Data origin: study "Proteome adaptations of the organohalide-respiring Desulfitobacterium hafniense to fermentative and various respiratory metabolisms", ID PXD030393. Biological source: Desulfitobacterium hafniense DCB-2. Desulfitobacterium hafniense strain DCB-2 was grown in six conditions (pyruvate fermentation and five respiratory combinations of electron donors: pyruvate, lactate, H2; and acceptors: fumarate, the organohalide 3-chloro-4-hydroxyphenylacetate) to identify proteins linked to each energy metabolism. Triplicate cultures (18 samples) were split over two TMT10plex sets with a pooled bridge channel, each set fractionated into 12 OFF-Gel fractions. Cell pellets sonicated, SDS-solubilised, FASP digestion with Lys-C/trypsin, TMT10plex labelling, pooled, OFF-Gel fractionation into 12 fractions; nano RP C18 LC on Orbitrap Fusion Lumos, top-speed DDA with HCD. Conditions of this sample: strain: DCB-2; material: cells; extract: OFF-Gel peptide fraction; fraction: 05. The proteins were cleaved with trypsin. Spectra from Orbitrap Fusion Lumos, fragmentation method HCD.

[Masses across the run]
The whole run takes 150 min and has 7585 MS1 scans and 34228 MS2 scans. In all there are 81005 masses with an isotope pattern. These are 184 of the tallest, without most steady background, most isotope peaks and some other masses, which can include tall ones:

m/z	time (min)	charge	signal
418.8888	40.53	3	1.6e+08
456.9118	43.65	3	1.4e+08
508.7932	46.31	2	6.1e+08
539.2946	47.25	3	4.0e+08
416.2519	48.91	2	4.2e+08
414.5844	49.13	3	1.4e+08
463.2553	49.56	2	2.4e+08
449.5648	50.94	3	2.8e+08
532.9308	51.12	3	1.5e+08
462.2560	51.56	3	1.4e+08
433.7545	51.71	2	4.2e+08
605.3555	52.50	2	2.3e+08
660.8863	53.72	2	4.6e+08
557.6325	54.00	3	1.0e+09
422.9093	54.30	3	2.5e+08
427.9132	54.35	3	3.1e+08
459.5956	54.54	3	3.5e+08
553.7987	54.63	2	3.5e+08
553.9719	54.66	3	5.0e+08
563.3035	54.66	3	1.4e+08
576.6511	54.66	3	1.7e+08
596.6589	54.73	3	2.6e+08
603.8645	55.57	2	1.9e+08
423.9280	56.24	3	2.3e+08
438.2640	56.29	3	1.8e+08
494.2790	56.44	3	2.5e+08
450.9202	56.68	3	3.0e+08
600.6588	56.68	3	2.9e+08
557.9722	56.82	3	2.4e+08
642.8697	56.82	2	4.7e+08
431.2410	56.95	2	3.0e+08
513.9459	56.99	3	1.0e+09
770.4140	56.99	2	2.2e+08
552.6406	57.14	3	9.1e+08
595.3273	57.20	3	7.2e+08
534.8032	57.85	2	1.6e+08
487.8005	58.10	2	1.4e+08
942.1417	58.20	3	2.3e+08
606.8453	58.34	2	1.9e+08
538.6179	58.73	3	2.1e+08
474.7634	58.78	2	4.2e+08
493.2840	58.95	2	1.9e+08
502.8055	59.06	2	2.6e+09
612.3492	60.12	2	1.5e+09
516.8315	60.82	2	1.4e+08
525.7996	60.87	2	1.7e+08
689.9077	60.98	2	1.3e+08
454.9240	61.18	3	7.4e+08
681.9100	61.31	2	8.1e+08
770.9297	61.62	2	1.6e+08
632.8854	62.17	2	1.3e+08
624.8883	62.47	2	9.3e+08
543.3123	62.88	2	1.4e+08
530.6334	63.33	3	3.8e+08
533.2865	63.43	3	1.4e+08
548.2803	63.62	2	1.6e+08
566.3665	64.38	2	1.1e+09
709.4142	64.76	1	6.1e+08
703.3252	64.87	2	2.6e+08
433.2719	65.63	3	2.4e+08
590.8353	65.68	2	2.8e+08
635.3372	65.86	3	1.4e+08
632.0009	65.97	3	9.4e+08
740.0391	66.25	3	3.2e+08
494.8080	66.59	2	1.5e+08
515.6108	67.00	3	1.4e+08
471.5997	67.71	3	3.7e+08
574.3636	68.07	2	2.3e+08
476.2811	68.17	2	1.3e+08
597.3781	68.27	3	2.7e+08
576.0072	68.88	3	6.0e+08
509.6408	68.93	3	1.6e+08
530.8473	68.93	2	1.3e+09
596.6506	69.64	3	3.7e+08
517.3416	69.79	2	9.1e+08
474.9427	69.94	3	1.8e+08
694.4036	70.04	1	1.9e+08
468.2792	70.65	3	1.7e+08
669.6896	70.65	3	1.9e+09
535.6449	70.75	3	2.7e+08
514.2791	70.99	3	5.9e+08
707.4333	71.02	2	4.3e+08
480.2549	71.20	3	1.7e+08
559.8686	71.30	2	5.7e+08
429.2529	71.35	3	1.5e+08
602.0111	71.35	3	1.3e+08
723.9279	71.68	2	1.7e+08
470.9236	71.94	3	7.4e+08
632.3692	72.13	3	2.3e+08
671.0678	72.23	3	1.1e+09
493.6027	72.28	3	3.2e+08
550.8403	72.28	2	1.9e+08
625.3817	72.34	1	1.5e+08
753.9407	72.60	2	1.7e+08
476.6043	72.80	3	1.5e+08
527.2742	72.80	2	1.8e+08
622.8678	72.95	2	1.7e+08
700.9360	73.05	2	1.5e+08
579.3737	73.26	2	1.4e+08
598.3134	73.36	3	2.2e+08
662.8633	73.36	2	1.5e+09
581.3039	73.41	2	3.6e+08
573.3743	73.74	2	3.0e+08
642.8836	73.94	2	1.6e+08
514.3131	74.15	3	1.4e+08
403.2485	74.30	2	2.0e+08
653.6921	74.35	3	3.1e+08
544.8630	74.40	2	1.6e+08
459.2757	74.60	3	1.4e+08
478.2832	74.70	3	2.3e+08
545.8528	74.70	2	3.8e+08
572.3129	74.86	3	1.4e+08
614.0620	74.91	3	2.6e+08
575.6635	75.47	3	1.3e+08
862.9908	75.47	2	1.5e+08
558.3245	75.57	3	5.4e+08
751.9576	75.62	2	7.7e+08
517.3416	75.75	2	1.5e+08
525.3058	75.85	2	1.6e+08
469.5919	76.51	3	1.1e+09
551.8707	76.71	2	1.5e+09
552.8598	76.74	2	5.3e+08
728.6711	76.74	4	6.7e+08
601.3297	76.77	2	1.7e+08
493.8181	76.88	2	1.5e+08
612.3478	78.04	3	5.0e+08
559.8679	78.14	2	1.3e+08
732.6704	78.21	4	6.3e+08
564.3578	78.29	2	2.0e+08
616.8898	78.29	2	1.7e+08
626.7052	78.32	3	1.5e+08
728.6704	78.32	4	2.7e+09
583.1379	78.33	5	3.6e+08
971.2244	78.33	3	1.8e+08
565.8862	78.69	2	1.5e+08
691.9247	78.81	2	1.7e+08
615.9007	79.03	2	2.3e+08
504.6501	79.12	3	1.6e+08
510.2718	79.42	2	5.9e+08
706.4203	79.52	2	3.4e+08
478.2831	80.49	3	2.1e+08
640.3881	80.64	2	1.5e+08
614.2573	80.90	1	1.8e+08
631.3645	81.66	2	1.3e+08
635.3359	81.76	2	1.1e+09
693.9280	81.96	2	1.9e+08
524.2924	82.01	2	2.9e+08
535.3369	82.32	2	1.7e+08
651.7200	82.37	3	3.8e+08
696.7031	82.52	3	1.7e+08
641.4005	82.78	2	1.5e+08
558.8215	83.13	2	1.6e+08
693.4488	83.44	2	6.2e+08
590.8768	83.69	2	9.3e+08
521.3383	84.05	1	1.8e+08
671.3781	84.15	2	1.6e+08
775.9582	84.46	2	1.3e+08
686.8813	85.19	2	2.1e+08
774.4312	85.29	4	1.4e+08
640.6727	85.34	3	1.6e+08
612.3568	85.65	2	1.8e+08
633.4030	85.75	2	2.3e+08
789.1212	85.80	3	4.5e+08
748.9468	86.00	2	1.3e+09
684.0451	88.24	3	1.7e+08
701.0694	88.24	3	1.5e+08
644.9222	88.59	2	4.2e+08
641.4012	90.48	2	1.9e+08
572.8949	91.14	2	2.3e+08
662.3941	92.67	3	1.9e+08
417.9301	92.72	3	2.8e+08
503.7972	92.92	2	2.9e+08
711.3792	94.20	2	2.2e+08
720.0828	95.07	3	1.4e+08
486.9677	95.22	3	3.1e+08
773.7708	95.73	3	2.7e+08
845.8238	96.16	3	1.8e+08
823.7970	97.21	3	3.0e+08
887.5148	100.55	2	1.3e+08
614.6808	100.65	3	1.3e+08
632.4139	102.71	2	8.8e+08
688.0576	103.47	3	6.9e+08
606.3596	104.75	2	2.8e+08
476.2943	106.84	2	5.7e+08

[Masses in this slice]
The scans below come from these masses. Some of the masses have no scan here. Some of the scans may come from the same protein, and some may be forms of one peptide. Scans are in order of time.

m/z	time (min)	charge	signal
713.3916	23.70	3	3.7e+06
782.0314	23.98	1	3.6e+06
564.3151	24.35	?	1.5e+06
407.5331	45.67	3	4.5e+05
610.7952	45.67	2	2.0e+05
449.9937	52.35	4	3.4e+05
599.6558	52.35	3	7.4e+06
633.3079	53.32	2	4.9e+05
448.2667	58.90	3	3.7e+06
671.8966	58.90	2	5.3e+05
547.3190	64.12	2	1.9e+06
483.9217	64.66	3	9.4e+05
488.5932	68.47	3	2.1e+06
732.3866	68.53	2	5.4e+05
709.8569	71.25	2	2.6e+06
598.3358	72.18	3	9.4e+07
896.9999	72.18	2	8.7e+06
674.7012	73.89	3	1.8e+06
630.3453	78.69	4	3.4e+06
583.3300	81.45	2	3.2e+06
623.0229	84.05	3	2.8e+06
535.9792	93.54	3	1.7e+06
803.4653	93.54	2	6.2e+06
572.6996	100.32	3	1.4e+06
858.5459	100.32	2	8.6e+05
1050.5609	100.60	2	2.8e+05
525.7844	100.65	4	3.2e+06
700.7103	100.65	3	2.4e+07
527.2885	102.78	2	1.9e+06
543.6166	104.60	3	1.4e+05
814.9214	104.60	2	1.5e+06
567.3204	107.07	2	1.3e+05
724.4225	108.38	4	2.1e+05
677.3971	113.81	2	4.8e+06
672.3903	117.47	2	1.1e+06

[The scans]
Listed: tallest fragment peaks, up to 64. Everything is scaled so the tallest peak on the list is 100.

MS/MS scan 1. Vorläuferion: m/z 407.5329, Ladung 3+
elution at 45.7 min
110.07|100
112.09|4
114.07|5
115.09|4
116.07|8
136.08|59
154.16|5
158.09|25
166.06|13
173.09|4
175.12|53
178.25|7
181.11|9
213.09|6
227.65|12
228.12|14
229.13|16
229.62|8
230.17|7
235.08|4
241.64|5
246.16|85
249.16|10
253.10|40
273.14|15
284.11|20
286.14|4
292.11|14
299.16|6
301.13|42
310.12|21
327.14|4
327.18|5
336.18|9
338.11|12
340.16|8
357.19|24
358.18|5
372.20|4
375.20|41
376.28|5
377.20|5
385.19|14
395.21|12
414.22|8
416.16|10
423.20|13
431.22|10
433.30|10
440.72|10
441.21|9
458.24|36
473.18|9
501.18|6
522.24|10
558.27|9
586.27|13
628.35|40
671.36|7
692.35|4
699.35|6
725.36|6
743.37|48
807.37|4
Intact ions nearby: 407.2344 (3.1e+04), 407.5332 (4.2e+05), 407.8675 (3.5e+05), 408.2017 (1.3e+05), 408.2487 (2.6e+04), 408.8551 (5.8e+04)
Rank 1: LYHDGLM(ox)EAR, probability 0.99
Protein: tryptophan synthase (Dhaf_0861, B8FX38)
Marked peaks: {"175.12": "y1", "246.16": "y2", "375.20": "y3", "522.24": "y4", "692.35": "y6", "807.37": "y7", "414.22": "b3", "586.27": "b5", "699.35": "b6", "158.09": "y1-NH3", "229.13": "y2-NH3", "357.19": "y3-H2O", "358.18": "y3-NH3", "458.24": "y4-CH4SO", "628.35": "y6-CH4SO", "743.37": "y7-CH4SO", "249.16": "a2", "558.27": "a5", "671.36": "a6", "253.10": "int. HD", "273.14": "int. YH-CO", "286.14": "int. DGL", "301.13": "int. YH", "310.12": "int. HDG", "416.16": "int. YHD", "423.20": "int. HDGL", "473.18": "int. YHDG", "110.07": "H immonium", "112.09": "R-NH3 immonium", "136.08": "Y immonium"}

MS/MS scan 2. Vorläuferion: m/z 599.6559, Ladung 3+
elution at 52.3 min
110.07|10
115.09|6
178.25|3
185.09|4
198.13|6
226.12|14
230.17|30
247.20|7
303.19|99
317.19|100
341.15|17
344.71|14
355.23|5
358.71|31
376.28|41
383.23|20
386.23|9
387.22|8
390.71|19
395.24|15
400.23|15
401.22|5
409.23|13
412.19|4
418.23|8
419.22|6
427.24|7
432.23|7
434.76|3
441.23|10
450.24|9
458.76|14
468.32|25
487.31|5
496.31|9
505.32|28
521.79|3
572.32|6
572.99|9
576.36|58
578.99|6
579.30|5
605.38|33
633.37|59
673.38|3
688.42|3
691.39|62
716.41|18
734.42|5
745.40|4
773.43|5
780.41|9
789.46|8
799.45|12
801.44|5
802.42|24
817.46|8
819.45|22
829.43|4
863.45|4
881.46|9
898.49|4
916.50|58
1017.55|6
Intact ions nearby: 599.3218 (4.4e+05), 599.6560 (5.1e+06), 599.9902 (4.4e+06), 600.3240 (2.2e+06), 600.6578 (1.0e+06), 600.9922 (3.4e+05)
Rank 1: (tmt)-H(ox)IHM(ox)TPQDAEK(tmt), probability 0.90
Protein: Phosphate propanoyltransferase (Dhaf_4034, B8FT28)
Marked peaks: {"376.28": "y1", "505.32": "y2", "576.36": "y3", "691.39": "y4", "819.45": "y5", "916.50": "y6", "458.76": "y6(2+)", "1017.55": "y7", "383.23": "b1", "496.31": "b2", "633.37": "b3", "317.19": "b3(2+)", "780.41": "b4", "390.71": "b4(2+)", "881.46": "b5", "441.23": "b5(2+)", "487.31": "y2-H2O", "673.38": "y4-H2O", "801.44": "y5-H2O", "802.42": "y5-NH3", "401.22": "y5-H2O(2+)", "898.49": "y6-H2O", "450.24": "y6-NH3(2+)", "716.41": "b4-CH4SO", "817.46": "b5-CH4SO", "863.45": "b5-H2O", "432.23": "b5-H2O(2+)", "355.23": "a1", "468.32": "a2", "605.38": "a3", "198.13": "int. PQ-CO", "226.12": "int. PQ", "341.15": "int. PQD", "412.19": "int. PQDA", "110.07": "H immonium", "230.17": "intact tag"}

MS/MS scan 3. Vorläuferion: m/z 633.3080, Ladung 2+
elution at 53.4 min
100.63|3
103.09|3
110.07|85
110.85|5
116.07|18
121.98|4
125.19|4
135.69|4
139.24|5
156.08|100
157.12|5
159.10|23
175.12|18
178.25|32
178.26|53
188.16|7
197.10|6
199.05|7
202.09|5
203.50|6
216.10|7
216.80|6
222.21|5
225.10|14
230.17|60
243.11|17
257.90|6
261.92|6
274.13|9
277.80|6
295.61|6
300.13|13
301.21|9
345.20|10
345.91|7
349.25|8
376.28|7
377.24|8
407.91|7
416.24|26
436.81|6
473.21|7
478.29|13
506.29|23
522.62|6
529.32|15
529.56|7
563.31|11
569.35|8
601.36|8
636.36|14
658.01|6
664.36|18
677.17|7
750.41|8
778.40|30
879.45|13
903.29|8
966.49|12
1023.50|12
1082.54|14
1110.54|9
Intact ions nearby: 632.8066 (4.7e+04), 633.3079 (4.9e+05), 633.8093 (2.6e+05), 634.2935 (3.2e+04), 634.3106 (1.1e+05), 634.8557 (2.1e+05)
Rank 1: (tmt)-FEGTNTSGSH, probability 0.99
Protein: tryptophan synthase (Dhaf_0861, B8FX38)
Marked peaks: {"156.08": "y1", "243.11": "y2", "300.13": "y3", "377.24": "b1", "506.29": "b2", "563.31": "b3", "664.36": "b4", "778.40": "b5", "879.45": "b6", "966.49": "b7", "1023.50": "b8", "1110.54": "b9", "225.10": "y2-H2O", "349.25": "a1", "478.29": "a2", "636.36": "a4", "750.41": "a5", "1082.54": "a9", "216.10": "int. TN", "110.07": "H immonium", "230.17": "intact tag"}

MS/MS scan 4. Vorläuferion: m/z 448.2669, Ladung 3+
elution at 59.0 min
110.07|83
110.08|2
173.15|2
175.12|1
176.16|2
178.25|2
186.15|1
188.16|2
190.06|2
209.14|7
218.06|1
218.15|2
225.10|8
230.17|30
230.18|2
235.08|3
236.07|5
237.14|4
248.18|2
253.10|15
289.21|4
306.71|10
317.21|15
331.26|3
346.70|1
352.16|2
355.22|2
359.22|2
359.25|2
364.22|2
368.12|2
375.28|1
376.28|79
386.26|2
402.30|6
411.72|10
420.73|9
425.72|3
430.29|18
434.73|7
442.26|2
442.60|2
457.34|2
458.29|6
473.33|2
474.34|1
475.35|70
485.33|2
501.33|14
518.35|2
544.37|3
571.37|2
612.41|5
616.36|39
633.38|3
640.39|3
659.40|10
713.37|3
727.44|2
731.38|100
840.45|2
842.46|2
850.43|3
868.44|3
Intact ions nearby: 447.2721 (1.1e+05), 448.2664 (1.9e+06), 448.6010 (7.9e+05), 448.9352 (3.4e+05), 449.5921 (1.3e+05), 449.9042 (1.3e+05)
Rank 1: (tmt)-SLADDHVK(tmt), probability 0.99
Protein: Transcriptional regulator, ArsR family (Dhaf_0925, B8FYA1)
Marked peaks: {"376.28": "y1", "475.35": "y2", "612.41": "y3", "306.71": "y3(2+)", "727.44": "y4", "364.22": "y4(2+)", "842.46": "y5", "317.21": "b1", "430.29": "b2", "501.33": "b3", "616.36": "b4", "731.38": "b5", "868.44": "b6", "434.73": "b6(2+)", "359.25": "y1-NH3", "457.34": "y2-H2O", "355.22": "y4-H2O(2+)", "713.37": "b5-H2O", "850.43": "b6-H2O", "425.72": "b6-H2O(2+)", "289.21": "a1", "402.30": "a2", "473.33": "a3", "840.45": "a6", "442.26": "precursor-H2O(3+)", "209.14": "int. HV-CO", "225.10": "int. DH-CO", "237.14": "int. HV", "253.10": "int. DH", "352.16": "int. DHV", "368.12": "int. DDH", "110.07": "H immonium", "230.17": "intact tag", "442.60": "precursor-H2O(3+) iso1"}

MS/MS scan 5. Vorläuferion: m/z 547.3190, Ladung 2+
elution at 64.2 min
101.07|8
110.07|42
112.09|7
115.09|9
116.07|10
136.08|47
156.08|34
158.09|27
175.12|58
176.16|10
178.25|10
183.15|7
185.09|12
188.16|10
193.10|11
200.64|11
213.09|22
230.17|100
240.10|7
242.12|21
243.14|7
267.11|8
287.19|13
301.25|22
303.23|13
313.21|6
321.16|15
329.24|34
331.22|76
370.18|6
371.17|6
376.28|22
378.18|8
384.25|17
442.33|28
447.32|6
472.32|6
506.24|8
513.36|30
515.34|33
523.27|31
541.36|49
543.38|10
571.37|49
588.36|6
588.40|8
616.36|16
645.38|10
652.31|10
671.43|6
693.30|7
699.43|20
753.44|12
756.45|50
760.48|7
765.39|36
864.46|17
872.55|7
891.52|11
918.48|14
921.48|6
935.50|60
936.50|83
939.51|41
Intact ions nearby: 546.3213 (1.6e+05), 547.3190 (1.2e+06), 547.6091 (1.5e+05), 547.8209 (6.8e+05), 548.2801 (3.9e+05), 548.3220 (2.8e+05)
Rank 1: (tmt)-VLEQGYR, probability 0.99
Protein: 3-isopropylmalate dehydrogenase (leuB, Q24XT2)
Marked peaks: {"175.12": "y1", "523.27": "y4", "652.31": "y5", "765.39": "y6", "329.24": "b1", "442.33": "b2", "571.37": "b3", "699.43": "b4", "756.45": "b5", "158.09": "y1-NH3", "321.16": "y2-NH3", "378.18": "y3-NH3", "506.24": "y4-NH3", "301.25": "a1", "543.38": "a3", "671.43": "a4", "101.07": "Q immonium", "112.09": "R-NH3 immonium", "136.08": "Y immonium", "230.17": "intact tag"}

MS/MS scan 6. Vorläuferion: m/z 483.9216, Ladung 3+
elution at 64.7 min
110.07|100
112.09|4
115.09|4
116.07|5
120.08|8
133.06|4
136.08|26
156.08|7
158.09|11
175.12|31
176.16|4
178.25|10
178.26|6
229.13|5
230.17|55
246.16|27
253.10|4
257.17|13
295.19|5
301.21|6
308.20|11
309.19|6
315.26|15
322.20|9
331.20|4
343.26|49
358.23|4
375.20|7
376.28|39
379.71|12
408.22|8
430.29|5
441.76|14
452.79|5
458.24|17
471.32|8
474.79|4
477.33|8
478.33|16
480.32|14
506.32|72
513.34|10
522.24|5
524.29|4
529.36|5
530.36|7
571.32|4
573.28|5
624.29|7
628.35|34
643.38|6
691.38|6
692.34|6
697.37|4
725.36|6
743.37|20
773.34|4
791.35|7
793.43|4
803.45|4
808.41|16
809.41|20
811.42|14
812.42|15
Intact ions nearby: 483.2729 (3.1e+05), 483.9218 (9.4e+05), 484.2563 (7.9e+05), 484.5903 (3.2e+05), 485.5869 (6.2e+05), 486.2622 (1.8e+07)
Relative to scan 1, this peptide measures about 229.17 Da heavier. The peaks in common include scan 1's y1, y2, y3, y4 and y6. Shifted by that mass: scan 1's b3 to 643.38.
Rank 1: (tmt)-LYHDGLM(ox)EAR, probability 0.99
Protein: tryptophan synthase (Dhaf_0861, B8FX38)
Marked peaks: {"175.12": "y1", "246.16": "y2", "375.20": "y3", "522.24": "y4", "692.34": "y6", "343.26": "b1", "506.32": "b2", "643.38": "b3", "322.20": "b3(2+)", "379.71": "b4(2+)", "408.22": "b5(2+)", "158.09": "y1-NH3", "229.13": "y2-NH3", "458.24": "y4-CH4SO", "571.32": "y5-CH4SO", "628.35": "y6-CH4SO", "743.37": "y7-CH4SO", "315.26": "a1", "478.33": "a2", "253.10": "int. HD", "110.07": "H immonium", "112.09": "R-NH3 immonium", "136.08": "Y immonium", "230.17": "intact tag"}

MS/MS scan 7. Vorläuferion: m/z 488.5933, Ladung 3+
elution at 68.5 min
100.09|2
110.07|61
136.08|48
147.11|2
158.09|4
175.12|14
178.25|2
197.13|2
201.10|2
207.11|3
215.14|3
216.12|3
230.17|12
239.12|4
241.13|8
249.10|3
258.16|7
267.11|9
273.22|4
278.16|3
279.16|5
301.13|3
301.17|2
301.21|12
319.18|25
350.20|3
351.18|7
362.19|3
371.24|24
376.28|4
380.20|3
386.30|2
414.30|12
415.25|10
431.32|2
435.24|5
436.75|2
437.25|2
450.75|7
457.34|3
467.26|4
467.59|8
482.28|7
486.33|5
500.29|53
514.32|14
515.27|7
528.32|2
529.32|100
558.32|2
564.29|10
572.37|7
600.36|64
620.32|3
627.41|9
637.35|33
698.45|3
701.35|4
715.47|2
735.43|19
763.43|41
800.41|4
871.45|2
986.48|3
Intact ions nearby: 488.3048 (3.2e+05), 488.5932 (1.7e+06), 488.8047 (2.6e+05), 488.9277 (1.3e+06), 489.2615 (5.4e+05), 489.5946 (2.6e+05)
Rank 1: (tmt)-ALDAYHEIM(ox)R, probability 0.99
Protein: Flagellar hook-basal body complex protein FliE (fliE, B8FTR7)
Marked peaks: {"175.12": "y1", "435.24": "y3", "564.29": "y4", "701.35": "y5", "351.18": "y5(2+)", "301.21": "b1", "414.30": "b2", "529.32": "b3", "600.36": "b4", "763.43": "b5", "450.75": "b6(2+)", "515.27": "b7(2+)", "158.09": "y1-NH3", "258.16": "y2-CH4SO", "371.24": "y3-CH4SO", "500.29": "y4-CH4SO", "637.35": "y5-CH4SO", "319.18": "y5-CH4SO(2+)", "800.41": "y6-CH4SO", "871.45": "y7-CH4SO", "986.48": "y8-CH4SO", "273.22": "a1", "386.30": "a2", "572.37": "a4", "735.43": "a5", "467.26": "precursor-CH4SO(3+)", "239.12": "int. HE-CO", "249.10": "int. HE-H2O", "267.11": "int. HE", "301.13": "int. YH", "362.19": "int. HEI-H2O", "380.20": "int. HEI", "110.07": "H immonium", "136.08": "Y immonium", "230.17": "intact tag"}

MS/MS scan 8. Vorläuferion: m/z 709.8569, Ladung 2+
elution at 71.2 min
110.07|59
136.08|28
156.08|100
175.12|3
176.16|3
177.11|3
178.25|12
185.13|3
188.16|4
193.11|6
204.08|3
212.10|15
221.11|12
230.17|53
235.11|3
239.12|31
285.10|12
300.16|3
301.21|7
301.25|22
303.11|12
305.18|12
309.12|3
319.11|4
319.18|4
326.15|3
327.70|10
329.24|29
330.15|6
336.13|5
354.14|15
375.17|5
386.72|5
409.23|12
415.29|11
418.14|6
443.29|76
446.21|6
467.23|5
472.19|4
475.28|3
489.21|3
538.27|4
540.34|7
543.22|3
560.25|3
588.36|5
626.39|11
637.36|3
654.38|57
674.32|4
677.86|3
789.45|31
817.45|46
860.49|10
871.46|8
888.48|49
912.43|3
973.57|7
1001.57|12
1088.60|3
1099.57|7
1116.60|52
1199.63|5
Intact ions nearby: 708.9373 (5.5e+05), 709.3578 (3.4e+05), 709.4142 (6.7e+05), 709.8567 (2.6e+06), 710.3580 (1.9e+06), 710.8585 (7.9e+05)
Rank 1: (tmt)-VNPNYALDM(ox)H, probability 0.99
Protein: Phosphate propanoyltransferase (Dhaf_4034, B8FT28)
Marked peaks: {"156.08": "y1", "303.11": "y2", "418.14": "y3", "329.24": "b1", "443.29": "b2", "540.34": "b3", "654.38": "b4", "817.45": "b5", "888.48": "b6", "1001.57": "b7", "1116.60": "b8", "239.12": "y2-CH4SO", "285.10": "y2-H2O", "354.14": "y3-CH4SO", "467.23": "y4-CH4SO", "538.27": "y5-CH4SO", "912.43": "y8-CH4SO", "637.36": "b4-NH3", "871.46": "b6-NH3", "1099.57": "b8-NH3", "1199.63": "b9-CH4SO", "301.25": "a1", "415.29": "a2", "626.39": "a4", "789.45": "a5", "860.49": "a6", "973.57": "a7", "1088.60": "a8", "677.86": "precursor-CH4SO(2+)", "185.13": "int. AL", "212.10": "int. NP", "235.11": "int. YA", "300.16": "int. ALD", "326.15": "int. NPN", "375.17": "int. PNY", "446.21": "int. PNYA", "489.21": "int. NPNY", "674.32": "int. PNYALD", "110.07": "H immonium", "136.08": "Y immonium", "230.17": "intact tag"}

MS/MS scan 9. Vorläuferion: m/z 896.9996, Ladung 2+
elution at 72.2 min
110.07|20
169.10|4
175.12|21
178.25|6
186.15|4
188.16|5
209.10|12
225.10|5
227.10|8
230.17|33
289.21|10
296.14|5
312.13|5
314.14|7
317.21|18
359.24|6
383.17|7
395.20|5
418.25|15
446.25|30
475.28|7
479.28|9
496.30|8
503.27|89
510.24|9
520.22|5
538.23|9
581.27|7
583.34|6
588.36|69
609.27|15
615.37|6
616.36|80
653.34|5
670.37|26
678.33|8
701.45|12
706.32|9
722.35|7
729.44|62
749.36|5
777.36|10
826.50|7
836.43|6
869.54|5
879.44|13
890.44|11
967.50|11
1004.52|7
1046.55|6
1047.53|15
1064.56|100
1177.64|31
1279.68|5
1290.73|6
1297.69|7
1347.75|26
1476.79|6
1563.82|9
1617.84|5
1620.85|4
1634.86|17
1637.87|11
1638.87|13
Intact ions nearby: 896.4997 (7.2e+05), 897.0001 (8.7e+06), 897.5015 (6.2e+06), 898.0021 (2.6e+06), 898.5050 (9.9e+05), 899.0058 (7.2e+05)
Rank 1: (tmt)-SEGILPAPESSHALR, probability 0.99
Protein: tryptophan synthase (Dhaf_0861, B8FX38)
Marked peaks: {"175.12": "y1", "359.24": "y3", "496.30": "y4", "583.34": "y5", "670.37": "y6", "967.50": "y9", "1064.56": "y10", "1177.64": "y11", "1290.73": "y12", "1347.75": "y13", "1476.79": "y14", "317.21": "b1", "446.25": "b2", "503.27": "b3", "616.36": "b4", "729.44": "b5", "826.50": "b6", "1297.69": "b11", "479.28": "y4-NH3", "653.34": "y6-NH3", "879.44": "y8-NH3", "1046.55": "y10-H2O", "1047.53": "y10-NH3", "1279.68": "b11-H2O", "289.21": "a1", "418.25": "a2", "475.28": "a3", "588.36": "a4", "701.45": "a5", "169.10": "int. PA", "209.10": "int. HA", "225.10": "int. SH", "227.10": "int. PE", "296.14": "int. SHA", "312.13": "int. SSH", "314.14": "int. PES", "383.17": "int. SSHA", "395.20": "int. PAPE", "538.23": "int. PESSH", "609.27": "int. PESSHA", "110.07": "H immonium", "230.17": "intact tag"}

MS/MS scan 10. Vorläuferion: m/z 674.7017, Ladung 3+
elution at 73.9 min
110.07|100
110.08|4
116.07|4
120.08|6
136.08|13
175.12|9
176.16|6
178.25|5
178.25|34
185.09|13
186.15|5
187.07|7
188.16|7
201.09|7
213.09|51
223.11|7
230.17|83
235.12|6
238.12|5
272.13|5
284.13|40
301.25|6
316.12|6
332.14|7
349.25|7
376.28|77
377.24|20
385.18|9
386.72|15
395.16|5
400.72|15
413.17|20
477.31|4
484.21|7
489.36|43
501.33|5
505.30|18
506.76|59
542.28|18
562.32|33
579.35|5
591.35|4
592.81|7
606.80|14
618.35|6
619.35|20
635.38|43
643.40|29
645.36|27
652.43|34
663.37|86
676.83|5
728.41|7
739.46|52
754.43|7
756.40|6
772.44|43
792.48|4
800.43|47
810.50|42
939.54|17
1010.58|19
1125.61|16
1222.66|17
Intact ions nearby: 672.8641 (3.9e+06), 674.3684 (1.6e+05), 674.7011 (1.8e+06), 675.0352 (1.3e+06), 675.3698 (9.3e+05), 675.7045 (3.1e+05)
Rank 1: (tmt)-FQGTHPDAEASYIK(tmt), probability 0.99
Protein: Transcriptional regulator, MerR family (Dhaf_2144, B8FS40)
Marked peaks: {"376.28": "y1", "489.36": "y2", "652.43": "y3", "739.46": "y4", "810.50": "y5", "939.54": "y6", "1010.58": "y7", "1125.61": "y8", "1222.66": "y9", "377.24": "b1", "505.30": "b2", "562.32": "b3", "663.37": "b4", "800.43": "b5", "400.72": "b5(2+)", "506.76": "b7(2+)", "542.28": "b8(2+)", "606.80": "b9(2+)", "792.48": "y5-H2O", "645.36": "b4-H2O", "676.83": "b11-H2O(2+)", "349.25": "a1", "477.31": "a2", "635.38": "a4", "772.44": "a5", "185.09": "int. PD-CO", "187.07": "int. DA", "201.09": "int. AE", "213.09": "int. PD", "235.12": "int. HP", "272.13": "int. AEA", "284.13": "int. PDA", "316.12": "int. DAE", "413.17": "int. PDAE", "484.21": "int. PDAEA", "110.07": "H immonium", "120.08": "F immonium", "136.08": "Y immonium", "230.17": "intact tag"}

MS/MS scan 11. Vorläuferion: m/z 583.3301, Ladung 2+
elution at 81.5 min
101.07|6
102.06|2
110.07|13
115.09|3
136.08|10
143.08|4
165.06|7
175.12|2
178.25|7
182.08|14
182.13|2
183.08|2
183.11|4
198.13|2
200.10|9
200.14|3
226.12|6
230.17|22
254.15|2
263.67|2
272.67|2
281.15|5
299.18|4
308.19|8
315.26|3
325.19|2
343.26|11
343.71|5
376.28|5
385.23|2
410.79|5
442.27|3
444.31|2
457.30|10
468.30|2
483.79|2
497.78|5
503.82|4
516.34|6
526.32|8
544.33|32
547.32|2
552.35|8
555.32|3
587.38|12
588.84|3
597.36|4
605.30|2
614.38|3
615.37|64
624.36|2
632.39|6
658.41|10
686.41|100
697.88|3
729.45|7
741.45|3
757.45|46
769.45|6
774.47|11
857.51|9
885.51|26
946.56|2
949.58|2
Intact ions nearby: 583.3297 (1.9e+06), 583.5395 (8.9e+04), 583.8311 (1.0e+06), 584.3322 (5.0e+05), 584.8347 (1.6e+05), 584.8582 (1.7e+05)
Rank 1: (tmt)-LNSAAAQVY, probability 0.99
Protein: tryptophan synthase (Dhaf_0861, B8FX38)
Marked peaks: {"182.08": "y1", "281.15": "y2", "343.26": "b1", "457.30": "b2", "544.33": "b3", "615.37": "b4", "686.41": "b5", "757.45": "b6", "885.51": "b7", "605.30": "y6-NH3", "526.32": "b3-H2O", "597.36": "b4-H2O", "315.26": "a1", "516.34": "a3", "587.38": "a4", "658.41": "a5", "729.45": "a6", "857.51": "a7", "115.09": "int. AA-CO", "143.08": "int. AA", "200.10": "int. AQ", "101.07": "Q immonium", "136.08": "Y immonium", "230.17": "intact tag"}

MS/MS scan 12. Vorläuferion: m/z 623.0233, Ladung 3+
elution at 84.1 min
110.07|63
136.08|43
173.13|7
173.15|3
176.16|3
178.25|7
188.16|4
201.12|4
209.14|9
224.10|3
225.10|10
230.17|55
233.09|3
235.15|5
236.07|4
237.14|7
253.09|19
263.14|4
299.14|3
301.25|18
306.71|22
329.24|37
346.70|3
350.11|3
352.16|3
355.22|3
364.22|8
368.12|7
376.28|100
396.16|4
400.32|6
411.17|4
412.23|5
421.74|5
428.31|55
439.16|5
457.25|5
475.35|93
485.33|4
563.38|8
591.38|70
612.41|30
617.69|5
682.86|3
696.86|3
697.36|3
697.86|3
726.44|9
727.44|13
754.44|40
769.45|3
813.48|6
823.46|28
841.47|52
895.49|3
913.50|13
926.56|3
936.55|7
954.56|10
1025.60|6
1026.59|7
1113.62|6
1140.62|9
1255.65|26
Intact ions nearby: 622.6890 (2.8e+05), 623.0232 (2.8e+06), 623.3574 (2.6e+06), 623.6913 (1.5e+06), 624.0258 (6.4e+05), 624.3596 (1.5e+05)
Relative to scan 4, the neutral mass is about 524.27 Da heavier. Recurring here: scan 4's y1, y2, y3, y3(2+), y4 and y4(2+). Shifted by that mass: that scan's b1 to 841.47 (b5 here), b2 to 954.56 (b6 here), b3 to 1025.60 (b7 here), b4 to 1140.62 (b8 here), b5 to 1255.65 (b9 here).
Rank 1: (tmt)-VVYYSLADDHVK(tmt), probability 0.99
Protein: Transcriptional regulator, ArsR family (Dhaf_0925, B8FYA1)
Marked peaks: {"376.28": "y1", "475.35": "y2", "612.41": "y3", "306.71": "y3(2+)", "727.44": "y4", "364.22": "y4(2+)", "421.74": "y5(2+)", "913.50": "y6", "457.25": "y6(2+)", "1026.59": "y7", "1113.62": "y8", "329.24": "b1", "428.31": "b2", "591.38": "b3", "754.44": "b4", "841.47": "b5", "954.56": "b6", "1025.60": "b7", "1140.62": "b8", "1255.65": "b9", "696.86": "b10(2+)", "355.22": "y4-H2O(2+)", "895.49": "y6-H2O", "823.46": "b5-H2O", "936.55": "b6-H2O", "301.25": "a1", "400.32": "a2", "563.38": "a3", "726.44": "a4", "813.48": "a5", "926.56": "a6", "173.13": "int. SL-CO", "201.12": "int. SL", "209.14": "int. HV-CO", "225.10": "int. DH-CO", "235.15": "int. VY-CO", "237.14": "int. HV", "253.09": "int. DH", "263.14": "int. VY", "352.16": "int. DHV", "368.12": "int. DDH", "439.16": "int. ADDH", "110.07": "H immonium", "136.08": "Y immonium", "230.17": "intact tag", "697.36": "b10(2+) iso1", "697.86": "b10(2+) iso2"}

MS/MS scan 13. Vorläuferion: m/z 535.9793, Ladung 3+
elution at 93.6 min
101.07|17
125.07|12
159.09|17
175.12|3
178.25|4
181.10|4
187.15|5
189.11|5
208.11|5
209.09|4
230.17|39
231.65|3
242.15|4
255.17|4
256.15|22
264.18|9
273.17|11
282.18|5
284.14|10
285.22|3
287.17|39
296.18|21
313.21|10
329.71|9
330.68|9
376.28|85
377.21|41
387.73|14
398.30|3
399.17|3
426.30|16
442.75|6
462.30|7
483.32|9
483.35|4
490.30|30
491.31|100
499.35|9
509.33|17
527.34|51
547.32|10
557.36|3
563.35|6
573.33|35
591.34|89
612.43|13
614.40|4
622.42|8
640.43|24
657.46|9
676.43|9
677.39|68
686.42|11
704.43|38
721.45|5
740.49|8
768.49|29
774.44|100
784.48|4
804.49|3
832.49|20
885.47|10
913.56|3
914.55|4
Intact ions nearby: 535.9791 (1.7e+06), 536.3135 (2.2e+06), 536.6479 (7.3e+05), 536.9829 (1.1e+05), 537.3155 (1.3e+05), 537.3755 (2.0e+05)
Rank 1: (tmt)-M(ox)LTIQPWDK(tmt), probability 0.99
Protein: Ribosome-recycling factor (frr, B8FRG2)
Marked peaks: {"376.28": "y1", "491.31": "y2", "677.39": "y3", "774.44": "y4", "387.73": "y4(2+)", "377.21": "b1", "490.30": "b2", "591.34": "b3", "704.43": "b4", "832.49": "b5", "330.68": "y3-NH3(2+)", "885.47": "y5-NH3", "442.75": "y5-H2O(2+)", "426.30": "b2-CH4SO", "527.34": "b3-CH4SO", "573.33": "b3-H2O", "640.43": "b4-CH4SO", "686.42": "b4-H2O", "768.49": "b5-CH4SO", "462.30": "a2", "563.35": "a3", "676.43": "a4", "804.49": "a5", "242.15": "int. IQ", "256.15": "int. PW-CO", "284.14": "int. PW", "399.17": "int. PWD", "101.07": "Q immonium", "159.09": "W immonium", "230.17": "intact tag"}

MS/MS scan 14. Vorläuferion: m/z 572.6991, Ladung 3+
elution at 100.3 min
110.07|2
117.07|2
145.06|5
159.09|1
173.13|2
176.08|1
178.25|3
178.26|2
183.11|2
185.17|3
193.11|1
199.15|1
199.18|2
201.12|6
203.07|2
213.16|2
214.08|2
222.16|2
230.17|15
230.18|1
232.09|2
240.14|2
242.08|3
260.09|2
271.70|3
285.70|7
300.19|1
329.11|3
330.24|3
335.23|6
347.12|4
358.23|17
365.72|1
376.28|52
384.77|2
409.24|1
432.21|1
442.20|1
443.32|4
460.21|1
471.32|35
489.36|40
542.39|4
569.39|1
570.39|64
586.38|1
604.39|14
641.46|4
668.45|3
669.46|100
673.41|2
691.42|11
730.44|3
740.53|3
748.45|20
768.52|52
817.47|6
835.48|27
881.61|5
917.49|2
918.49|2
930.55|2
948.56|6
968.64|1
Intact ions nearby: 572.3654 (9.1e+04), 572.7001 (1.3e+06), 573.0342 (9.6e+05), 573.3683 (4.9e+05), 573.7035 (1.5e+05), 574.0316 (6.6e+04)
Rank 1: (tmt)-QIVVVLSGSDIK(tmt), probability 0.99
Protein: Extracellular solute-binding protein family 3 (Dhaf_4550, B8FWQ3)
Marked peaks: {"376.28": "y1", "489.36": "y2", "604.39": "y3", "691.42": "y4", "748.45": "y5", "835.48": "y6", "948.56": "y7", "358.23": "b1", "471.32": "b2", "570.39": "b3", "669.46": "b4", "768.52": "b5", "881.61": "b6", "968.64": "b7", "586.38": "y3-H2O", "673.41": "y4-H2O", "730.44": "y5-H2O", "365.72": "y5-H2O(2+)", "817.47": "y6-H2O", "409.24": "y6-H2O(2+)", "930.55": "y7-H2O", "330.24": "a1", "443.32": "a2", "542.39": "a3", "641.46": "a4", "740.53": "a5", "117.07": "int. SG-CO", "145.06": "int. SG", "173.13": "int. LS-CO", "183.11": "int. LS-H2O", "185.17": "int. IV-CO", "199.15": "int. VV", "201.12": "int. LS", "203.07": "int. SD", "213.16": "int. IV", "214.08": "int. SGS-H2O", "232.09": "int. SGS", "242.08": "int. GSD-H2O", "260.09": "int. GSD", "300.19": "int. VLS", "347.12": "int. SGSD", "230.17": "intact tag"}

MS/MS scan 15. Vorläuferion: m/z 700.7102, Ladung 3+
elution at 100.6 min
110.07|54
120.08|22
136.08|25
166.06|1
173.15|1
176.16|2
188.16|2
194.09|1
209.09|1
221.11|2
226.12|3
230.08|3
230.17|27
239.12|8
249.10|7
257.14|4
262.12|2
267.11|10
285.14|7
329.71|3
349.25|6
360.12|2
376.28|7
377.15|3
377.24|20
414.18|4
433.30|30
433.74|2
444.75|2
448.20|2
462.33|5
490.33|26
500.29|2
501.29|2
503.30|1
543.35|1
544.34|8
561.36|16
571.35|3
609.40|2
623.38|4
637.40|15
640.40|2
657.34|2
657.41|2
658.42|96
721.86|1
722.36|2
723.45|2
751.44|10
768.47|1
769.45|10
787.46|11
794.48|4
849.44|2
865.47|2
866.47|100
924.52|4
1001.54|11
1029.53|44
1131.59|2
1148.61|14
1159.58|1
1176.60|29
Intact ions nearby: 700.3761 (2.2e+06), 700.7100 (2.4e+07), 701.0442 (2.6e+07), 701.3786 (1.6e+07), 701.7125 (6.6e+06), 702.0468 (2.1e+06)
Rank 1: (tmt)-FIFNDYFHEPQGK(tmt), probability 0.99
Protein: Cupin 2 conserved barrel domain protein (Dhaf_2888, B8FXJ2)
Marked peaks: {"376.28": "y1", "433.30": "y2", "561.36": "y3", "658.42": "y4", "329.71": "y4(2+)", "787.46": "y5", "924.52": "y6", "377.24": "b1", "490.33": "b2", "637.40": "b3", "751.44": "b4", "866.47": "b5", "1029.53": "b6", "1176.60": "b7", "657.34": "b8(2+)", "721.86": "b9(2+)", "543.35": "y3-H2O", "544.34": "y3-NH3", "640.40": "y4-H2O", "769.45": "y5-H2O", "849.44": "b5-NH3", "1159.58": "b7-NH3", "349.25": "a1", "462.33": "a2", "609.40": "a3", "723.45": "a4", "1001.54": "a6", "1148.61": "a7", "226.12": "int. PQ", "230.08": "int. ND", "239.12": "int. HE-CO", "249.10": "int. HE-H2O", "257.14": "int. FH-CO", "262.12": "int. FN", "267.11": "int. HE", "285.14": "int. FH", "377.15": "int. FND", "414.18": "int. FHE", "448.20": "int. YFH", "110.07": "H immonium", "120.08": "F immonium", "136.08": "Y immonium", "230.17": "intact tag", "722.36": "b9(2+) iso1"}

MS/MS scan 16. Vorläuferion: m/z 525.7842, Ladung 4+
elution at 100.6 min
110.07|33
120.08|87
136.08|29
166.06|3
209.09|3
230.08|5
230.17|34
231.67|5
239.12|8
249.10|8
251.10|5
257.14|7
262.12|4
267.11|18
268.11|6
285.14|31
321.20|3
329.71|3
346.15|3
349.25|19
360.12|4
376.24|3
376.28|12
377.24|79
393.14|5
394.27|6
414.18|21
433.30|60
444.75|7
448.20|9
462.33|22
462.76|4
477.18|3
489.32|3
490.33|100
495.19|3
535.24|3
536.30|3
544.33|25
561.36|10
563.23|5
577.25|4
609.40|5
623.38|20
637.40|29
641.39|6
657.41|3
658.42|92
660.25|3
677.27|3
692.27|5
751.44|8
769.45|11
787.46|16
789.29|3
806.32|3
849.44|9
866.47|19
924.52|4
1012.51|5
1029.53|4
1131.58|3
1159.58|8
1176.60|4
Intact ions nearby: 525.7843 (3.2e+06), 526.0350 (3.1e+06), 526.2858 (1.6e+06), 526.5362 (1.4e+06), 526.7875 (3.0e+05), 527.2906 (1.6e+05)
The same neutral mass as scan 15, at another charge and at about the same time. Shared peaks include scan 15's b7, y1, y2, y3, y4, y4(2+), y5 and y6.
Rank 1: (tmt)-FIFNDYFHEPQGK(tmt), probability 0.99
Protein: Cupin 2 conserved barrel domain protein (Dhaf_2888, B8FXJ2)
Marked peaks: {"376.28": "y1", "433.30": "y2", "561.36": "y3", "658.42": "y4", "329.71": "y4(2+)", "787.46": "y5", "924.52": "y6", "462.76": "y6(2+)", "536.30": "y7(2+)", "377.24": "b1", "490.33": "b2", "637.40": "b3", "751.44": "b4", "866.47": "b5", "1029.53": "b6", "1176.60": "b7", "544.33": "y3-NH3", "641.39": "y4-NH3", "321.20": "y4-NH3(2+)", "769.45": "y5-H2O", "849.44": "b5-NH3", "1012.51": "b6-NH3", "1159.58": "b7-NH3", "349.25": "a1", "462.33": "a2", "609.40": "a3", "230.08": "int. ND", "239.12": "int. HE-CO", "249.10": "int. HE-H2O", "257.14": "int. FH-CO", "262.12": "int. FN", "267.11": "int. HE", "285.14": "int. FH", "393.14": "int. NDY", "414.18": "int. FHE", "448.20": "int. YFH", "563.23": "int. DYFH", "577.25": "int. YFHE", "110.07": "H immonium", "120.08": "F immonium", "136.08": "Y immonium", "230.17": "intact tag"}

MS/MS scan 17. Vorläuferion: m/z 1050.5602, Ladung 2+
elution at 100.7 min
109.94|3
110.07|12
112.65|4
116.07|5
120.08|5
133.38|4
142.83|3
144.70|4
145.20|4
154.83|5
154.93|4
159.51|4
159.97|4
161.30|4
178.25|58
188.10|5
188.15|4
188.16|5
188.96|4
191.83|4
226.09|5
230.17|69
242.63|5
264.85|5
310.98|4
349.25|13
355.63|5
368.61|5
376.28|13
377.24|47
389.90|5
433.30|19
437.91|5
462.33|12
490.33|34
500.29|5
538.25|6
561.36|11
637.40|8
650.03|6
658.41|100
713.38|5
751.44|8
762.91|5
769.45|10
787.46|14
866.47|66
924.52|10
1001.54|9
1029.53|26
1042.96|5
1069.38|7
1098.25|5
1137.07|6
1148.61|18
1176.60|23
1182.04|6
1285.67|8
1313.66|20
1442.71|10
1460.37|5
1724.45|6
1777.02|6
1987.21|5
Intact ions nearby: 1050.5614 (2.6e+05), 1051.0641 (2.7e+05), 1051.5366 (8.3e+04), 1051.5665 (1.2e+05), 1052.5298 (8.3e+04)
Same neutral mass as scan 16, in a different charge state and at about the same time. The peaks in common include scan 16's b6, b7, y1, y2, y3, y4, y5 and y6.
Rank 1: (tmt)-FIFNDYFHEPQGK(tmt), probability 0.99
Protein: Cupin 2 conserved barrel domain protein (Dhaf_2888, B8FXJ2)
Marked peaks: {"376.28": "y1", "433.30": "y2", "561.36": "y3", "658.41": "y4", "787.46": "y5", "924.52": "y6", "377.24": "b1", "490.33": "b2", "637.40": "b3", "751.44": "b4", "866.47": "b5", "1029.53": "b6", "1176.60": "b7", "1313.66": "b8", "1442.71": "b9", "769.45": "y5-H2O", "349.25": "a1", "462.33": "a2", "1001.54": "a6", "1148.61": "a7", "1285.67": "a8", "110.07": "H immonium", "120.08": "F immonium", "230.17": "intact tag"}

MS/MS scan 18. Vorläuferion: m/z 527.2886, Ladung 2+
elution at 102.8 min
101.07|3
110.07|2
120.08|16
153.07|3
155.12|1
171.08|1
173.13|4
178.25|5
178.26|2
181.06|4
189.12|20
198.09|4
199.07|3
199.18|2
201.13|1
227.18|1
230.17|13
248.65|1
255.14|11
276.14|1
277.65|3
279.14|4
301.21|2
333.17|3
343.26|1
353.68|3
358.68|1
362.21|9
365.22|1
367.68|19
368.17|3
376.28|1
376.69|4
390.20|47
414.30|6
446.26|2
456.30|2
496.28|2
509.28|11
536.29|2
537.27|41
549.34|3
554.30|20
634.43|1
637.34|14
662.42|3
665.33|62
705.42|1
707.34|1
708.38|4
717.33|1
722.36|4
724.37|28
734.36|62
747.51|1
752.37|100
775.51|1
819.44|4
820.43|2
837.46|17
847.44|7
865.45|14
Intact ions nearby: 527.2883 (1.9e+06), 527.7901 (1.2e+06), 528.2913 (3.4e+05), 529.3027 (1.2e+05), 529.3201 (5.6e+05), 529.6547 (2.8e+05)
Rank 1: (tmt)-C(cam)FQSLLG, probability 0.90
Protein: precorrin-2 dehydrogenase (Dhaf_3356, B8G2M4)
Marked peaks: {"189.12": "y2", "390.20": "b1", "537.27": "b2", "665.33": "b3", "752.37": "b4", "865.45": "b5", "734.36": "b4-H2O", "847.44": "b5-H2O", "362.21": "a1", "509.28": "a2", "637.34": "a3", "724.37": "a4", "837.46": "a5", "173.13": "int. SL-CO", "199.18": "int. LL-CO", "201.13": "int. SL", "227.18": "int. LL", "276.14": "int. FQ", "101.07": "Q immonium", "120.08": "F immonium", "230.17": "intact tag"}

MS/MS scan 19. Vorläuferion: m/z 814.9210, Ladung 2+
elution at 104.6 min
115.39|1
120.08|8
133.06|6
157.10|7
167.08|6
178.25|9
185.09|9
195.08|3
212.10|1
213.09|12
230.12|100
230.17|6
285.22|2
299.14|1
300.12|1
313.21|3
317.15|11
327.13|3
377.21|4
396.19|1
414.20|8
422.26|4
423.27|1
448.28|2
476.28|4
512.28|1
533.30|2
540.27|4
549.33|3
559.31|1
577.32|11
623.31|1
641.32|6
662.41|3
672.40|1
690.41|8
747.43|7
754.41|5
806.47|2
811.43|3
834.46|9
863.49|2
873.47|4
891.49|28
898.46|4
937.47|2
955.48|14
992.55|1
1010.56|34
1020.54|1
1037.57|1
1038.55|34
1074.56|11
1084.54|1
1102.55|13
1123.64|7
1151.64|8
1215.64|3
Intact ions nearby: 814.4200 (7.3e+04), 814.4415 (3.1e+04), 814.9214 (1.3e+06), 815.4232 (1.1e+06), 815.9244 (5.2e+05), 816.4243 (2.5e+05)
Rank 1: (tmt)-M(ox)YTLGSGFIPSPN, probability 0.99
Protein: tryptophan synthase (Dhaf_0861, B8FX38)
Marked peaks: {"133.06": "y1", "230.12": "y2", "317.15": "y3", "414.20": "y4", "377.21": "b1", "540.27": "b2", "641.32": "b3", "754.41": "b4", "811.43": "b5", "898.46": "b6", "955.48": "b7", "1102.55": "b8", "1215.64": "b9", "212.10": "y2-H2O", "213.09": "y2-NH3", "299.14": "y3-H2O", "300.12": "y3-NH3", "396.19": "y4-H2O", "476.28": "b2-CH4SO", "577.32": "b3-CH4SO", "623.31": "b3-H2O", "690.41": "b4-CH4SO", "747.43": "b5-CH4SO", "834.46": "b6-CH4SO", "891.49": "b7-CH4SO", "937.47": "b7-H2O", "1038.55": "b8-CH4SO", "1084.54": "b8-H2O", "1151.64": "b9-CH4SO", "512.28": "a2", "1074.56": "a8", "157.10": "int. PS-CO", "167.08": "int. PS-H2O", "185.09": "int. PS", "120.08": "F immonium", "230.17": "intact tag"}

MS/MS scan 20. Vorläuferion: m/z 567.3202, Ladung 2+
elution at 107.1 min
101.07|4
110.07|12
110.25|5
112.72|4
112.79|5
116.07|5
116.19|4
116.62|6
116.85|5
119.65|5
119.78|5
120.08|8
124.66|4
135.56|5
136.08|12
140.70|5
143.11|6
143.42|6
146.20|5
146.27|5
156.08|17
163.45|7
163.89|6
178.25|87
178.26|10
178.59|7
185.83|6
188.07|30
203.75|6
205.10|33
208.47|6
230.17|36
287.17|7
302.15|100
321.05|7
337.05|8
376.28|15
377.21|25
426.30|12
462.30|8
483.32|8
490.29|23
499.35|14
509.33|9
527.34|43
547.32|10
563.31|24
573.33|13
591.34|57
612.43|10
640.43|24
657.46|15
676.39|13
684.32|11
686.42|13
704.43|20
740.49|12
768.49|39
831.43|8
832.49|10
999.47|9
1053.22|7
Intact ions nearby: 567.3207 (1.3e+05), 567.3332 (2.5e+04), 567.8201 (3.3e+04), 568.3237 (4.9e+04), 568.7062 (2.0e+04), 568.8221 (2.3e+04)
Relative to scan 13, the neutral mass is about 472.29 Da lighter. Recurring here: scan 13's b1, b2, b3, b4 and b5. Shifted by that mass: scan 13's y3 to 205.10 (y1 here), y4 to 302.15 (y2 here).
Rank 1: (tmt)-M(ox)LTIQPW, probability 0.99
Protein: Ribosome-recycling factor (frr, B8FRG2)
Marked peaks: {"205.10": "y1", "302.15": "y2", "377.21": "b1", "490.29": "b2", "591.34": "b3", "704.43": "b4", "832.49": "b5", "426.30": "b2-CH4SO", "527.34": "b3-CH4SO", "573.33": "b3-H2O", "640.43": "b4-CH4SO", "686.42": "b4-H2O", "768.49": "b5-CH4SO", "462.30": "a2", "101.07": "Q immonium", "230.17": "intact tag"}

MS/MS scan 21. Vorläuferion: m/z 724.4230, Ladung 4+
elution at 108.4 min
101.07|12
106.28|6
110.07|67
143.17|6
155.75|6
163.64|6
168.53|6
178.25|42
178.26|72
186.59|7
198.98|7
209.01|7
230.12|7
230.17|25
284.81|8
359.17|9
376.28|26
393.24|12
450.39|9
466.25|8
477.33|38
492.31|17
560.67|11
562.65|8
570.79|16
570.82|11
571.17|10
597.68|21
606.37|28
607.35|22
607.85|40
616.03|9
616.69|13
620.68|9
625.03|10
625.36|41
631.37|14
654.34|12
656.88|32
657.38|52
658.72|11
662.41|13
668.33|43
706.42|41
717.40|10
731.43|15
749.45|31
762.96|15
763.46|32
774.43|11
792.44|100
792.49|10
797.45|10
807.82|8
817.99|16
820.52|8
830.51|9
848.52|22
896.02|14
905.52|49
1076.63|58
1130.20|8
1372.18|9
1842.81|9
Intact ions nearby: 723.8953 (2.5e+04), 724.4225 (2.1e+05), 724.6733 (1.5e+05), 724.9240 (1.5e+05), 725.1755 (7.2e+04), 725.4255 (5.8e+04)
Rank 1: (tmt)-YVLGSVLDHVVLHQTVIGEETK(tmt), probability 0.99
Protein: tryptophan synthase (Dhaf_0861, B8FX38)
Marked peaks: {"376.28": "y1", "477.33": "y2", "606.37": "y3", "792.44": "y5", "905.52": "y6", "393.24": "b1", "492.31": "b2", "662.41": "b4", "749.45": "b5", "848.52": "b6", "1076.63": "b8", "607.35": "b9(2+)", "656.88": "b10(2+)", "706.42": "b11(2+)", "762.96": "b12(2+)", "717.40": "y4-H2O", "774.43": "y5-H2O", "731.43": "b5-H2O", "830.51": "b6-H2O", "820.52": "a6", "230.12": "int. QT", "466.25": "int. HQTV", "101.07": "Q immonium", "110.07": "H immonium", "230.17": "intact tag"}

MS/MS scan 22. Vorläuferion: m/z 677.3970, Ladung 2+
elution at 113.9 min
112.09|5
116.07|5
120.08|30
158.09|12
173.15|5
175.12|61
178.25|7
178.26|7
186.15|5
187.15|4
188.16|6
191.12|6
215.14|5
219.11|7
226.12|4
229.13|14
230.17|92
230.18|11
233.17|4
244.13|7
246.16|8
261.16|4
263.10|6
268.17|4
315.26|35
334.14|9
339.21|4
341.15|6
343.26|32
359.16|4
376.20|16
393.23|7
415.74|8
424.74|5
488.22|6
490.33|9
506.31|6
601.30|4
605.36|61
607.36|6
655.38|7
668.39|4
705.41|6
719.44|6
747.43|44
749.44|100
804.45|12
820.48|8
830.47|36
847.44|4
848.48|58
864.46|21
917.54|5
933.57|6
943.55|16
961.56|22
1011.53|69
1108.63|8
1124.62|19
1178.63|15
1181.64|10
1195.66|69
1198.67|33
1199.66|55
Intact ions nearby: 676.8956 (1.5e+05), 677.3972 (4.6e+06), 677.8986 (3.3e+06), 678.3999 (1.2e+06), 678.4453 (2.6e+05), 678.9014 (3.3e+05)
Rank 1: (tmt)-IFDAATLFAR, probability 0.99
Protein: tryptophan synthase (Dhaf_0861, B8FX38)
Marked peaks: {"175.12": "y1", "246.16": "y2", "393.23": "y3", "506.31": "y4", "607.36": "y5", "749.44": "y7", "864.46": "y8", "1011.53": "y9", "343.26": "b1", "490.33": "b2", "605.36": "b3", "747.43": "b5", "848.48": "b6", "961.56": "b7", "1108.63": "b8", "158.09": "y1-NH3", "229.13": "y2-NH3", "376.20": "y3-NH3", "847.44": "y8-NH3", "830.47": "b6-H2O", "943.55": "b7-H2O", "315.26": "a1", "719.44": "a5", "820.48": "a6", "933.57": "a7", "668.39": "precursor-H2O(2+)", "187.15": "int. TL-CO", "191.12": "int. FA-CO", "215.14": "int. TL", "219.11": "int. FA", "226.12": "int. AAT-H2O", "233.17": "int. LF-CO", "244.13": "int. AAT", "261.16": "int. LF", "263.10": "int. FD", "334.14": "int. FDA", "359.16": "int. DAAT", "112.09": "R-NH3 immonium", "120.08": "F immonium", "230.17": "intact tag"}

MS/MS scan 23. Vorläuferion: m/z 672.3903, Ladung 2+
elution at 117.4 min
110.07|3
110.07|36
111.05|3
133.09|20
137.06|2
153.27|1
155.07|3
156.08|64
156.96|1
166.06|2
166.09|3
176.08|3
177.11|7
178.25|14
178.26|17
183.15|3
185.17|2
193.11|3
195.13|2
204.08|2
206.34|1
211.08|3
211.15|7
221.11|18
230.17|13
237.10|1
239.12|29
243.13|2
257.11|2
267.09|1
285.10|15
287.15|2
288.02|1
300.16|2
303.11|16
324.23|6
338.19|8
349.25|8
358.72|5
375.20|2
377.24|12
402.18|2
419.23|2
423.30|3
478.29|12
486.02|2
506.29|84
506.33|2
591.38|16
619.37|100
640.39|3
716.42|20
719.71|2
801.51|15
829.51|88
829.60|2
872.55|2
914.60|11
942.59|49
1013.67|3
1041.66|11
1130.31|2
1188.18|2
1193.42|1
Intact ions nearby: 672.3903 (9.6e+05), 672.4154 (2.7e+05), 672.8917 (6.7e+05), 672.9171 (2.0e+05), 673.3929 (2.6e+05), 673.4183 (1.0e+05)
Rank 1: (tmt)-FEIPLLVM(ox)H, probability 0.99
Protein: Xylose isomerase domain protein TIM barrel (Dhaf_4027, B8FT21)
Marked peaks: {"156.08": "y1", "303.11": "y2", "402.18": "y3", "377.24": "b1", "506.29": "b2", "619.37": "b3", "716.42": "b4", "829.51": "b5", "942.59": "b6", "1041.66": "b7", "239.12": "y2-CH4SO", "285.10": "y2-H2O", "338.19": "y3-CH4SO", "349.25": "a1", "478.29": "a2", "591.38": "a3", "801.51": "a5", "914.60": "a6", "1013.67": "a7", "640.39": "precursor-CH4SO(2+)", "183.15": "int. IP-CO", "211.15": "int. IP", "324.23": "int. IPL", "423.30": "int. PLLV", "110.07": "H immonium", "230.17": "intact tag"}

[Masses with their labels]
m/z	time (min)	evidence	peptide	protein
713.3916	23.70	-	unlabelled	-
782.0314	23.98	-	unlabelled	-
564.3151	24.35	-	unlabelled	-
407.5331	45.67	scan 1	LYHDGLM(ox)EAR	tryptophan synthase (B8FX38)
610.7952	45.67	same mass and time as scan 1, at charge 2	LYHDGLM(ox)EAR	tryptophan synthase (B8FX38)
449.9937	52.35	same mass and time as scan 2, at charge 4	(tmt)-H(ox)IHM(ox)TPQDAEK(tmt)	Phosphate propanoyltransferase (B8FT28)
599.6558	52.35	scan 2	(tmt)-H(ox)IHM(ox)TPQDAEK(tmt)	Phosphate propanoyltransferase (B8FT28)
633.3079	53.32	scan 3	(tmt)-FEGTNTSGSH	tryptophan synthase (B8FX38)
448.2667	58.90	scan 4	(tmt)-SLADDHVK(tmt)	Transcriptional regulator, ArsR family (B8FYA1)
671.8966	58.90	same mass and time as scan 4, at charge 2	(tmt)-SLADDHVK(tmt)	Transcriptional regulator, ArsR family (B8FYA1)
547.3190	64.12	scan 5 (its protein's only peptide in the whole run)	(tmt)-VLEQGYR	leuB (rests on one peptide)
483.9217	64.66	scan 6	(tmt)-LYHDGLM(ox)EAR	tryptophan synthase (B8FX38)
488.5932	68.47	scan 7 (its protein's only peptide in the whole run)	(tmt)-ALDAYHEIM(ox)R	fliE (rests on one peptide)
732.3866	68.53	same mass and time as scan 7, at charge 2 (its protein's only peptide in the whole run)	(tmt)-ALDAYHEIM(ox)R	fliE (rests on one peptide)
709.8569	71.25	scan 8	(tmt)-VNPNYALDM(ox)H	Phosphate propanoyltransferase (B8FT28)
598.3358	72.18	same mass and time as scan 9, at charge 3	(tmt)-SEGILPAPESSHALR	tryptophan synthase (B8FX38)
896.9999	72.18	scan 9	(tmt)-SEGILPAPESSHALR	tryptophan synthase (B8FX38)
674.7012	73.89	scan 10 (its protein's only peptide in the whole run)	(tmt)-FQGTHPDAEASYIK(tmt)	Transcriptional regulator, MerR family (B8FS40) (rests on one peptide)
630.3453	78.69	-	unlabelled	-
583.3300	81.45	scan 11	(tmt)-LNSAAAQVY	tryptophan synthase (B8FX38)
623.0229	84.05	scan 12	(tmt)-VVYYSLADDHVK(tmt)	Transcriptional regulator, ArsR family (B8FYA1)
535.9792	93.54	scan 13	(tmt)-M(ox)LTIQPWDK(tmt)	frr
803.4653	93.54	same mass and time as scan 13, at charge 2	(tmt)-M(ox)LTIQPWDK(tmt)	frr
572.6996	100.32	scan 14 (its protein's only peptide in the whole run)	(tmt)-QIVVVLSGSDIK(tmt)	Extracellular solute-binding protein family 3 (B8FWQ3) (rests on one peptide)
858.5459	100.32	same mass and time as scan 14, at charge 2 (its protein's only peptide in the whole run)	(tmt)-QIVVVLSGSDIK(tmt)	Extracellular solute-binding protein family 3 (B8FWQ3) (rests on one peptide)
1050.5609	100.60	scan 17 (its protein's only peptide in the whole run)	(tmt)-FIFNDYFHEPQGK(tmt)	Cupin 2 conserved barrel domain protein (B8FXJ2) (rests on one peptide)
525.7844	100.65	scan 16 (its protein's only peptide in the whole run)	(tmt)-FIFNDYFHEPQGK(tmt)	Cupin 2 conserved barrel domain protein (B8FXJ2) (rests on one peptide)
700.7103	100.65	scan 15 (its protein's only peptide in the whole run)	(tmt)-FIFNDYFHEPQGK(tmt)	Cupin 2 conserved barrel domain protein (B8FXJ2) (rests on one peptide)
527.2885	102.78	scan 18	(tmt)-C(cam)FQSLLG	precorrin-2 dehydrogenase (B8G2M4)
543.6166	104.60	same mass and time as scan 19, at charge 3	(tmt)-M(ox)YTLGSGFIPSPN	tryptophan synthase (B8FX38)
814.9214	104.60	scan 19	(tmt)-M(ox)YTLGSGFIPSPN	tryptophan synthase (B8FX38)
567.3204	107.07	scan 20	(tmt)-M(ox)LTIQPW	frr
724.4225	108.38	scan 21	(tmt)-YVLGSVLDHVVLHQTVIGEETK(tmt)	tryptophan synthase (B8FX38)
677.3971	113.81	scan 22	(tmt)-IFDAATLFAR	tryptophan synthase (B8FX38)
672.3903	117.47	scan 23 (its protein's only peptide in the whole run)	(tmt)-FEIPLLVM(ox)H	Xylose isomerase domain protein TIM barrel (B8FT21) (rests on one peptide)

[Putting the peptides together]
- Scans 1, 3, 6, 9, 11, 19, 21 and 22: 7 peptides of tryptophan synthase (Dhaf_0861, B8FX38). These scans cover residues 105-114, 116-124, 228-249, 324-336, 353-362 and 369-393 of its 455 residues.
- Scans 2 and 8: 2 peptides of Phosphate propanoyltransferase (Dhaf_4034, B8FT28). These scans cover residues 123-133 and 161-170 of its 192 residues.
- Scans 4 and 12: 2 peptides of Transcriptional regulator, ArsR family (Dhaf_0925, B8FYA1). These scans cover residues 98-109 of its 122 residues.
- Scans 13 and 20: 2 peptides of Ribosome-recycling factor (frr, B8FRG2). These scans cover residues 64-72 of its 185 residues.